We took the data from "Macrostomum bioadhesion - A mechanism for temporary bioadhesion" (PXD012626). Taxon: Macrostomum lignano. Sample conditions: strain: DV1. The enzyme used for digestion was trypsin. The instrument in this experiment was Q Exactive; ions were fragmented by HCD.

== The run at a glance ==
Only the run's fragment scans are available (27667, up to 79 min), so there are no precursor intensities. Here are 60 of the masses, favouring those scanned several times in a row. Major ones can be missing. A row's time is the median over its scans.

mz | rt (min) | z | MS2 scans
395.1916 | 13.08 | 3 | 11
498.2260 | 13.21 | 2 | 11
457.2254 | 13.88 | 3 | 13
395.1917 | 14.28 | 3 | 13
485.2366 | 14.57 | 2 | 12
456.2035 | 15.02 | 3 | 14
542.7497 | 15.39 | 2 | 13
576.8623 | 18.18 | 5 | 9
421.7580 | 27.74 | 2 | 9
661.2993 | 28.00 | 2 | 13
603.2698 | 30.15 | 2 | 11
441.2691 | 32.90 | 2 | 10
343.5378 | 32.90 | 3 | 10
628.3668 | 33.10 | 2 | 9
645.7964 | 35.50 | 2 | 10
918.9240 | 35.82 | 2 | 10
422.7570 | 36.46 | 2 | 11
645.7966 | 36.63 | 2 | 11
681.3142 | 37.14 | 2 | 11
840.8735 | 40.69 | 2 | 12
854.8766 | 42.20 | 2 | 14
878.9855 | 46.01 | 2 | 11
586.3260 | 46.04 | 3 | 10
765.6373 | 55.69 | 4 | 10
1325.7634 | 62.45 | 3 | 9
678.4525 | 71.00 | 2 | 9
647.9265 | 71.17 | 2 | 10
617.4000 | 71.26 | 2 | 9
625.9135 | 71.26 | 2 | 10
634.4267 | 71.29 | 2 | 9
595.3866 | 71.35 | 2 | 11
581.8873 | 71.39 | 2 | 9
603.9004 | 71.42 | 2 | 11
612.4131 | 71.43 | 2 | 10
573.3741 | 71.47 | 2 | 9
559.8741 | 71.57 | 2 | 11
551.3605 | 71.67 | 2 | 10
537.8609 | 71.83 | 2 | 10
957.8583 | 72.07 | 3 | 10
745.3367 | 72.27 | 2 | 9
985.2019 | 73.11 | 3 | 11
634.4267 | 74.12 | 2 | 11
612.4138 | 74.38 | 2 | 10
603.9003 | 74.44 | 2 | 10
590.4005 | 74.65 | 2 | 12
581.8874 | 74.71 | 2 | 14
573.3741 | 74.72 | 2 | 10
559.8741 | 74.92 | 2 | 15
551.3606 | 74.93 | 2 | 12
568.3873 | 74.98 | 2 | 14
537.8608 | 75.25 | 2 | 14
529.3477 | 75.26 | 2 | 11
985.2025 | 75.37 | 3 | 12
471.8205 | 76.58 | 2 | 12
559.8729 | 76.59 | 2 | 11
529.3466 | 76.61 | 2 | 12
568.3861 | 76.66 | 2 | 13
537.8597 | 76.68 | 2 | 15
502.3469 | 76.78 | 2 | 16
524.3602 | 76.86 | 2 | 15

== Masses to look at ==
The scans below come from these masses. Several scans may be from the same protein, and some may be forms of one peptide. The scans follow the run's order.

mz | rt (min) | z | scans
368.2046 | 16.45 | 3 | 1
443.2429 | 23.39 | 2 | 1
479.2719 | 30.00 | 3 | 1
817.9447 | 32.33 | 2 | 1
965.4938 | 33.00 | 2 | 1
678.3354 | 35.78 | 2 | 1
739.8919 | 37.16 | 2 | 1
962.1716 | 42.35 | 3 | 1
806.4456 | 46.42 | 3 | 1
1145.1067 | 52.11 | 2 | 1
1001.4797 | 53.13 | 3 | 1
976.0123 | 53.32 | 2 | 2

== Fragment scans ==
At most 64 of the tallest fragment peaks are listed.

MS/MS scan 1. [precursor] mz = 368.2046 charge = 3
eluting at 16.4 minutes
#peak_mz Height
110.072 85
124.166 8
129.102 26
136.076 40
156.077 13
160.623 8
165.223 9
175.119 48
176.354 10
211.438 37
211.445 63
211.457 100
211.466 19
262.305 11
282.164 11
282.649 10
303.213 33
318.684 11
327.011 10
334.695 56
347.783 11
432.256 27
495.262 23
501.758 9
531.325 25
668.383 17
ID: ITGYHVEKR (very high)
Ion assignments: imm(H) (110.072) | imm(Y) (136.076) | y1 (175.119) | y2 (303.213) | y5^2+ (334.695) | y3 (432.256) | y8^2+ (495.262) | y4 (531.325) | y5 (668.383)

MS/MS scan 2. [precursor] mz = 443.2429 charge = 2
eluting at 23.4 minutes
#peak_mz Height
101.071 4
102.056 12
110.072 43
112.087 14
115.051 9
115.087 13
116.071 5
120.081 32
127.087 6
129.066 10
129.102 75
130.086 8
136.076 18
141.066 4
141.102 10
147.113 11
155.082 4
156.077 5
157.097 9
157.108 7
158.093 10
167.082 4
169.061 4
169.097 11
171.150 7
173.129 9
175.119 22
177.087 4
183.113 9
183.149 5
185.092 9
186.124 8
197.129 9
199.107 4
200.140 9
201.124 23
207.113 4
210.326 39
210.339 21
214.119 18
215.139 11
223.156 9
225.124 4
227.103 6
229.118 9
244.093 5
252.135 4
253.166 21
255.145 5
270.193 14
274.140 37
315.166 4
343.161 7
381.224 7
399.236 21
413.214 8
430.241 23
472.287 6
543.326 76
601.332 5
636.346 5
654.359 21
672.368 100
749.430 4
ID: GGVEIRPSA (very high)
Ion assignments: imm(E) (102.056) | imm(R-NH3) (112.087) | b2 (115.051) | y2 (177.087) | a3 (186.124) | y4-NH3^2+ (207.113) | b3 (214.119) | y3 (274.140) | a4 (315.166) | b4 (343.161) | internal EIR-H2O (381.224) | internal EIR (399.236) | y4-NH3 (413.214) | y4 (430.241) | y5 (543.326) | y6-H2O (654.359) | y6 (672.368)

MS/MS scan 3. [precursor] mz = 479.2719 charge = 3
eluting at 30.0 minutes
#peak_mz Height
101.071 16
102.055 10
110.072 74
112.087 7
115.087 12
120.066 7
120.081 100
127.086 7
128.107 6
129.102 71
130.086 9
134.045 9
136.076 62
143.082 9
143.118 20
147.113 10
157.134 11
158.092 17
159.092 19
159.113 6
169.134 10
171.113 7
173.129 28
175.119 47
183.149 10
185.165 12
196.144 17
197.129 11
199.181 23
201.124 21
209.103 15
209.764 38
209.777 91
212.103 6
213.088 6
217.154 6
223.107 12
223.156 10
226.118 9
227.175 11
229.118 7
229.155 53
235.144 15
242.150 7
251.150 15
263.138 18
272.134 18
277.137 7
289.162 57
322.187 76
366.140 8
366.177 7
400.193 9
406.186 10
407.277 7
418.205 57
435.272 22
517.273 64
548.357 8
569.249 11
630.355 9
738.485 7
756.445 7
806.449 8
ID: LAHIINSGLVENR (very high)
Ion assignments: imm(E) (102.055) | imm(H) (110.072) | imm(R-NH3) (112.087) | a2 (157.134) | y1-NH3 (158.092) | y1 (175.119) | y2-NH3 (272.134) | y2 (289.162) | b3 (322.187) | y3-H2O (400.193) | a4 (407.277) | y3 (418.205) | b4 (435.272) | y4 (517.273) | b5 (548.357) | y5 (630.355) | b8 (806.449)

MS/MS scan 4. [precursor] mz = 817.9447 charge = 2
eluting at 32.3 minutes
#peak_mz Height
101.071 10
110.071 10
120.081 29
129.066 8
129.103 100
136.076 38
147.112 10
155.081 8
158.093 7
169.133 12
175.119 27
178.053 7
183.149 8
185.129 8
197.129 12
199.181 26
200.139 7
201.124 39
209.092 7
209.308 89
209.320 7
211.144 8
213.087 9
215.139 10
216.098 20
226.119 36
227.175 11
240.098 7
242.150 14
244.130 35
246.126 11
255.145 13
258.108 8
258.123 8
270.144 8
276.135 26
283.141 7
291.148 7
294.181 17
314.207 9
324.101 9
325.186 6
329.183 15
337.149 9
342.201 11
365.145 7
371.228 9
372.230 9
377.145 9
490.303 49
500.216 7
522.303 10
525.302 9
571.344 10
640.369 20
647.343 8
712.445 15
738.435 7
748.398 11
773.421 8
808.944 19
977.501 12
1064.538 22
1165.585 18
ID: ILDKTSGTAPEFLSR (very high)
Ion assignments: imm(F) (120.081) | y1-NH3 (158.093) | y1 (175.119) | a2 (199.181) | b2 (227.175) | internal TAP (270.144) | a3 (314.207) | b3 (342.201) | y4 (522.303) | b5 (571.344) | b6-H2O (640.369) | y12^2+ (647.343) | y6 (748.398) | y9 (977.501) | y10 (1064.538) | y11 (1165.585)

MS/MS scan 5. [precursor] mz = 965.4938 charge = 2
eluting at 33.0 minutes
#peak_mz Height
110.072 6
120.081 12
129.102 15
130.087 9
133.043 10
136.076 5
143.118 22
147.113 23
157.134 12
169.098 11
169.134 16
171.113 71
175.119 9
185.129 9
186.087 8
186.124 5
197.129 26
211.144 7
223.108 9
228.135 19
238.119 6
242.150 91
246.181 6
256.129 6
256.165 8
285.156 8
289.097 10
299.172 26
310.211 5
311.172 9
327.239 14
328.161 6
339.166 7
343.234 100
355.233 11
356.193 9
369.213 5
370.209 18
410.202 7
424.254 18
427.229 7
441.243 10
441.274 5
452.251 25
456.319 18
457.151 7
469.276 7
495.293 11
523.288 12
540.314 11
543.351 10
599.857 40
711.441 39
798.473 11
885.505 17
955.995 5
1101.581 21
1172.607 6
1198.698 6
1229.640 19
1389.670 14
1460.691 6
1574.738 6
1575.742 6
ID: VAALNAC[Carbamidomethyl]GASESSPASLPVK with an M+1 precursor (very high)
Ion assignments: y1-H2O (129.102) | y1-NH3 (130.087) | imm(C(cam)) (133.043) | a2 (143.118) | y1 (147.113) | internal AL-CO (157.134) | internal PA (169.098) | internal PV-CO (169.134) | b2 (171.113) | internal AL (185.129) | internal NA (186.087) | internal PV (197.129) | internal LP (211.144) | internal LN (228.135) | internal SPA-H2O (238.119) | b3 (242.150) | y2 (246.181) | internal SPA (256.129) | internal AAL (256.165) | internal AC[Carbamidomethyl]G (289.097) | internal ALN (299.172) | internal LPV (310.211) | a4 (327.239) | y3 (343.234) | b4 (355.233) | internal PASL (369.213) | internal AALN (370.209) | b5-NH3 (452.251) | y4 (456.319) | b5 (469.276) | b6-NH3 (523.288) | b6 (540.314) | y5 (543.351) | y7 (711.441) | y8 (798.473) | y9 (885.505) | parent-H2O^2+ (955.995) | y11 (1101.581) | y12 (1172.607) | y13 (1229.640) | y14 (1389.670) | y16 (1574.738) | y16 isotope (1575.742)

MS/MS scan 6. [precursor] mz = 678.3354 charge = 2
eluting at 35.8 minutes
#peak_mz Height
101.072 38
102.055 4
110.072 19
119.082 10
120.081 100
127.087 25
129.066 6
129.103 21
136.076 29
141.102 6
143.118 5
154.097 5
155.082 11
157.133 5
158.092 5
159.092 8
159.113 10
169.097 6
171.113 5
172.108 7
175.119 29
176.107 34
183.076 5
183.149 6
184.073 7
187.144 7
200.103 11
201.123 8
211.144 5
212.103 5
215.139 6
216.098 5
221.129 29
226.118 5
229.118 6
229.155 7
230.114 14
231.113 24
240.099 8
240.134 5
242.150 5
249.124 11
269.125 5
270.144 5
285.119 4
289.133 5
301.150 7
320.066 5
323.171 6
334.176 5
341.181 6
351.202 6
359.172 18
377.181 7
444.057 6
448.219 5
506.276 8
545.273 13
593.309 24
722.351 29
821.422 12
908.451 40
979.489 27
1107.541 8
ID: FTQASVESSLMR (very high)
Ion assignments: imm(Q) (101.072) | imm(E) (102.055) | imm(F) (120.081) | y1-NH3 (158.092) | internal QA-CO (172.108) | y1 (175.119) | internal QA (200.103) | internal SL (201.123) | internal TQ-H2O (212.103) | a2 (221.129) | internal VE (229.118) | internal TQ (230.114) | b2-H2O (231.113) | b2 (249.124) | y2-NH3 (289.133) | internal TQA (301.150) | b3-H2O (359.172) | b3 (377.181) | b4 (448.219) | y4 (506.276) | y10-H2O^2+ (545.273) | y5 (593.309) | y6 (722.351) | y7 (821.422) | y8 (908.451) | y9 (979.489) | y10 (1107.541)

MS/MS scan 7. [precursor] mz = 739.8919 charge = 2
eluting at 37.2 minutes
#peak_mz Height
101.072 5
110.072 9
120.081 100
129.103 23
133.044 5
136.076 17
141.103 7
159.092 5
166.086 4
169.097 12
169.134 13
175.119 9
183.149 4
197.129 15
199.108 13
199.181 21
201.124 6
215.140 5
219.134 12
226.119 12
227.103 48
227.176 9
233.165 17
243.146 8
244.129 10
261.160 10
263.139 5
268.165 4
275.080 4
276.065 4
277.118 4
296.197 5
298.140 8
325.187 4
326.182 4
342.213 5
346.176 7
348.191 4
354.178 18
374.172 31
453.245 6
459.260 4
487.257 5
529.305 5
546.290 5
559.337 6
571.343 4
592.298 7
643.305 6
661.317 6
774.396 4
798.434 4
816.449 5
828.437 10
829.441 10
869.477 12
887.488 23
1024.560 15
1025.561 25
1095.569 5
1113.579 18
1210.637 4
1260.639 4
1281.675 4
Against scan 4, this peptide measures about 156.11 Da lighter. Recurring here: scan 4's b2 and b5. Moved by the same mass: that scan's y6 to 592.298 (y5 here).
ID: ILDKTSGTAPEFLS (high)
Ion assignments: imm(F) (120.081) | a2 (199.181) | y2-H2O (201.124) | y2 (219.134) | b2 (227.176) | internal APE (298.140) | y3-H2O (348.191) | internal PEF (374.172) | internal PEFL (487.257) | b5 (571.343) | y5 (592.298) | b8-H2O (798.434) | b8 (816.449) | b9-H2O (869.477) | b9 (887.488) | b11-H2O (1095.569) | b11 (1113.579) | b12 (1260.639)

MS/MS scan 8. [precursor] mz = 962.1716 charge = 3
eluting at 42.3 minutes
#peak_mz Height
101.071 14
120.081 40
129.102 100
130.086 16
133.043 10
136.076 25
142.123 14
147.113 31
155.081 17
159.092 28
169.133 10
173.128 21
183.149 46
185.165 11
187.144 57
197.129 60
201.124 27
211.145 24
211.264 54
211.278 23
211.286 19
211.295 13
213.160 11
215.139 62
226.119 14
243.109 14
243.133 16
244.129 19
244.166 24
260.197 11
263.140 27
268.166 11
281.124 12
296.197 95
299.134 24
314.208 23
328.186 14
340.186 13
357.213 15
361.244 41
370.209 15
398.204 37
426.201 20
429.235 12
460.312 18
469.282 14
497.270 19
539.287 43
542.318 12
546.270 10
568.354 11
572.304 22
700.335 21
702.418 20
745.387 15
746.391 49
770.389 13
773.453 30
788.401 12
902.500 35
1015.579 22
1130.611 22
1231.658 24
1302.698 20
ID: ITVLDKPGTC[Carbamidomethyl]TGPLEATDIEANQVTLK (very high)
Ion assignments: imm(Q) (101.071) | y1-H2O (129.102) | y1-NH3 (130.086) | imm(C(cam)) (133.043) | y1 (147.113) | a2 (187.144) | b2-H2O (197.129) | b2 (215.139) | y2 (260.197) | internal GPL (268.166) | b3-H2O (296.197) | b3 (314.208) | internal VLD (328.186) | internal PLE (340.186) | internal LDK (357.213) | y3 (361.244) | internal DKPG (398.204) | internal TVLD (429.235) | y4 (460.312) | b5 (542.318) | y6 (702.418) | y7 (773.453) | y8 (902.500) | y9 (1015.579) | y10 (1130.611) | y11 (1231.658) | y12 (1302.698)

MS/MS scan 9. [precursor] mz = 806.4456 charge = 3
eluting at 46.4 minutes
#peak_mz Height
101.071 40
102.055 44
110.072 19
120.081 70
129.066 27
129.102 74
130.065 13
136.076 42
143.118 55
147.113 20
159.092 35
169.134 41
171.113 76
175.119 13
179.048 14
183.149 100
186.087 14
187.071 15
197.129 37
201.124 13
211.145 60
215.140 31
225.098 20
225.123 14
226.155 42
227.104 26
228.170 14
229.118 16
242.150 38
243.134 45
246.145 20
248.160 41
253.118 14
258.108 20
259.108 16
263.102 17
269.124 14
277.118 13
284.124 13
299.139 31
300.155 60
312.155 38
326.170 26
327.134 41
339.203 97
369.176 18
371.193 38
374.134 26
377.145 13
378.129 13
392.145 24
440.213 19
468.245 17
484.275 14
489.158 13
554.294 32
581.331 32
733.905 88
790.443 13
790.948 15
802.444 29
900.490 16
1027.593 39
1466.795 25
ID: AGEPLQLEIPVDGAPKPTVAWTK (high)
Ion assignments: a2 (101.071) | imm(E) (102.055) | b2 (129.066) | y1-H2O (129.102) | y1 (147.113) | imm(W) (159.092) | y2 (248.160) | b3 (258.108) | b5 (468.245) | y14^2+ (733.905) | y15^2+ (790.443) | y15^2+ isotope (790.948) | y7 (802.444) | y9 (1027.593) | y14 (1466.795)

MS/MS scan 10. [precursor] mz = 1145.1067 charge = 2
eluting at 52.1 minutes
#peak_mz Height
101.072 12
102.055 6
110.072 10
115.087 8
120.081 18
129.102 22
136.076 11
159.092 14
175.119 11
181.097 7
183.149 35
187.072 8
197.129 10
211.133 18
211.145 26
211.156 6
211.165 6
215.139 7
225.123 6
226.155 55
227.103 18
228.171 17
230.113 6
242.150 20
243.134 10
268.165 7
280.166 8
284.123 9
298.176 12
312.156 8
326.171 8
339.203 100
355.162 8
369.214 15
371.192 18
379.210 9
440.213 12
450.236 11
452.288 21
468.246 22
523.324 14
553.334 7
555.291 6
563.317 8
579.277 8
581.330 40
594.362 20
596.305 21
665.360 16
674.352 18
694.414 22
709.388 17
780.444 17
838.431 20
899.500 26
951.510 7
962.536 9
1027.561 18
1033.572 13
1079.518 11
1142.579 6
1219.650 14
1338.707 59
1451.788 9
ID: AGEPLQLEIPVDGAPKPTVAWT (high)
Ion assignments: a2 (101.072) | y1-H2O (102.055) | imm(W) (159.092) | a3 (230.113) | internal PTV-H2O (280.166) | internal GEP (284.123) | internal PTV (298.176) | internal PVD (312.156) | internal PLQ (339.203) | b4 (355.162) | internal PTVA (369.214) | internal QLE (371.192) | internal PVDGA (440.213) | b5-H2O (450.236) | internal PLQL (452.288) | b5 (468.246) | internal PKPTV (523.324) | internal PTVAW (555.291) | b6-NH3 (579.277) | internal PLQLE (581.330) | internal PKPTVA (594.362) | b6 (596.305) | y6 (674.352) | internal PLQLEI (694.414) | b7 (709.388) | b8 (838.431) | y8 (899.500) | b9 (951.510) | y10 (1027.561) | y11 (1142.579) | y13 (1338.707) | y14 (1451.788)

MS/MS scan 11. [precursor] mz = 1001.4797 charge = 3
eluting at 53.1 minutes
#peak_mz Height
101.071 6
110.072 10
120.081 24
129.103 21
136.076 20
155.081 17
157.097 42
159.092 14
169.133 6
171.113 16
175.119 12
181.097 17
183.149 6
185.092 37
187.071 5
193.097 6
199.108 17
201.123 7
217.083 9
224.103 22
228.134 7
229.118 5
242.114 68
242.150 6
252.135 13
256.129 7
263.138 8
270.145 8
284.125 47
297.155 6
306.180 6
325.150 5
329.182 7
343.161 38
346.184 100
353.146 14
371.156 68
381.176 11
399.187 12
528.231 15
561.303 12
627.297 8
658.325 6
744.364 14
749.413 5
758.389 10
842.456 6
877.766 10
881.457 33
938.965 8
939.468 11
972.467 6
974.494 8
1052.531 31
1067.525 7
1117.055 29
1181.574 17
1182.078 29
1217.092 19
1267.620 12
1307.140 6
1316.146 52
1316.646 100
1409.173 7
ID: SPGEPTAEEVGADFVSLTWQRPVSDGGGR with an M+1 precursor (very high)
Ion assignments: imm(Q) (101.071) | imm(F) (120.081) | internal PG (155.081) | a2 (157.097) | imm(W) (159.092) | internal PT-CO (171.113) | y1 (175.119) | internal PT-H2O (181.097) | b2 (185.092) | internal GE (187.071) | internal PT (199.108) | internal SL (201.123) | b3-H2O (224.103) | internal VGA (228.134) | internal EV (229.118) | b3 (242.114) | internal PTA-H2O (252.135) | internal PTA (270.145) | internal PGE (284.125) | a4 (343.161) | y4 (346.184) | b4-H2O (353.146) | b4 (371.156) | internal PGEP (381.176) | internal EPTA (399.187) | internal PTAEE (528.231) | internal PTAEEV (627.297) | y12^2+ (658.325) | y8 (744.364) | y14^2+ (758.389) | y16^2+ (881.457) | y17^2+ (938.965) | y17^2+ isotope (939.468) | y18^2+ (974.494) | y20^2+ (1052.531) | y21^2+ (1117.055) | y22^2+ (1181.574) | y22^2+ isotope (1182.078) | y23^2+ (1217.092) | y24^2+ (1267.620) | y25-H2O^2+ (1307.140) | y25^2+ (1316.146) | y25^2+ isotope (1316.646) | y27^2+ (1409.173)

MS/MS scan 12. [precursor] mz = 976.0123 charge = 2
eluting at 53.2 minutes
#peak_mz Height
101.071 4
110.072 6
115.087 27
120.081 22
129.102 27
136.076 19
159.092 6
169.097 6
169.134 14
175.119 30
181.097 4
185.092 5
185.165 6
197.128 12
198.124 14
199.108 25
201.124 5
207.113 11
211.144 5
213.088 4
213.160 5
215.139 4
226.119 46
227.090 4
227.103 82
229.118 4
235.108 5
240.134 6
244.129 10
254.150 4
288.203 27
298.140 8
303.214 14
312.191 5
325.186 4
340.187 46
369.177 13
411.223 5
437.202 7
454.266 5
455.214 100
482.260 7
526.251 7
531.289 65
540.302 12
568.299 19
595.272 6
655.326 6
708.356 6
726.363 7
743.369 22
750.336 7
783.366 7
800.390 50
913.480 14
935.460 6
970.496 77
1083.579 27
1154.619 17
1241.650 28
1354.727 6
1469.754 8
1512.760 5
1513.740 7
ID: AAPELDLSALGLGPDGGEIR (very high)
Ion assignments: a2 (115.087) | internal AP (169.097) | y1 (175.119) | internal PD-CO (185.092) | internal PE-CO (199.108) | internal LS (201.124) | internal PD (213.088) | internal PE (227.103) | internal LD (229.118) | b3 (240.134) | y2 (288.203) | internal APE (298.140) | internal GLGP (325.186) | internal PEL (340.187) | b4 (369.177) | internal APEL (411.223) | a5 (454.266) | internal PELD (455.214) | b5 (482.260) | y5 (531.289) | internal PELDL (568.299) | internal PELDLS (655.326) | y7 (743.369) | y8-NH3 (783.366) | y8 (800.390) | y9 (913.480) | y10 (970.496) | y11 (1083.579) | y12 (1154.619) | y13 (1241.650) | y14 (1354.727) | y15 (1469.754)

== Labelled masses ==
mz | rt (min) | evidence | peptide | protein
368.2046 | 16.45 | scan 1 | ITGYHVEKR | non-specific serine/threonine protein kinase (A0A267EX76)
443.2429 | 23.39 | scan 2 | GGVEIRPSA | non-specific serine/threonine protein kinase (A0A267EX76)
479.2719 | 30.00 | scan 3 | LAHIINSGLVENR | non-specific serine/threonine protein kinase (A0A267EX76)
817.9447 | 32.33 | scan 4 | ILDKTSGTAPEFLSR | non-specific serine/threonine protein kinase (A0A267EX76)
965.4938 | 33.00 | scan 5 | VAALNAC[Carbamidomethyl]GASESSPASLPVK with an M+1 precursor | non-specific serine/threonine protein kinase (A0A267EX76)
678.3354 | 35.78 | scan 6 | FTQASVESSLMR | non-specific serine/threonine protein kinase (A0A267EX76)
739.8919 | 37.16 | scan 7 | ILDKTSGTAPEFLS | non-specific serine/threonine protein kinase (A0A267EX76)
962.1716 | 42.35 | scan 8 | ITVLDKPGTC[Carbamidomethyl]TGPLEATDIEANQVTLK | non-specific serine/threonine protein kinase (A0A267EX76)
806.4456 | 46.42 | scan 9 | AGEPLQLEIPVDGAPKPTVAWTK | non-specific serine/threonine protein kinase (A0A267EX76)
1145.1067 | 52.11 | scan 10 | AGEPLQLEIPVDGAPKPTVAWT | non-specific serine/threonine protein kinase (A0A267EX76)
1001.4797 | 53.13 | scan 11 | SPGEPTAEEVGADFVSLTWQRPVSDGGGR with an M+1 precursor | non-specific serine/threonine protein kinase (A0A267EX76)
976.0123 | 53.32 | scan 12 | AAPELDLSALGLGPDGGEIR | non-specific serine/threonine protein kinase (A0A267EX76)

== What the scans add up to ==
- Scans 1, 2, 3, 4, 5, 6, 7, 8, 9, 10, 11 and 12: 12 peptides of non-specific serine/threonine protein kinase (BOX15_Mlig034205g3, A0A267EX76). These scans cover residues 2026-2045, 2048-2070, 2290-2302, 2529-2555, 3111-3145, 3176-3184, 3429-3466 and 3777-3788 of its 3914 residues.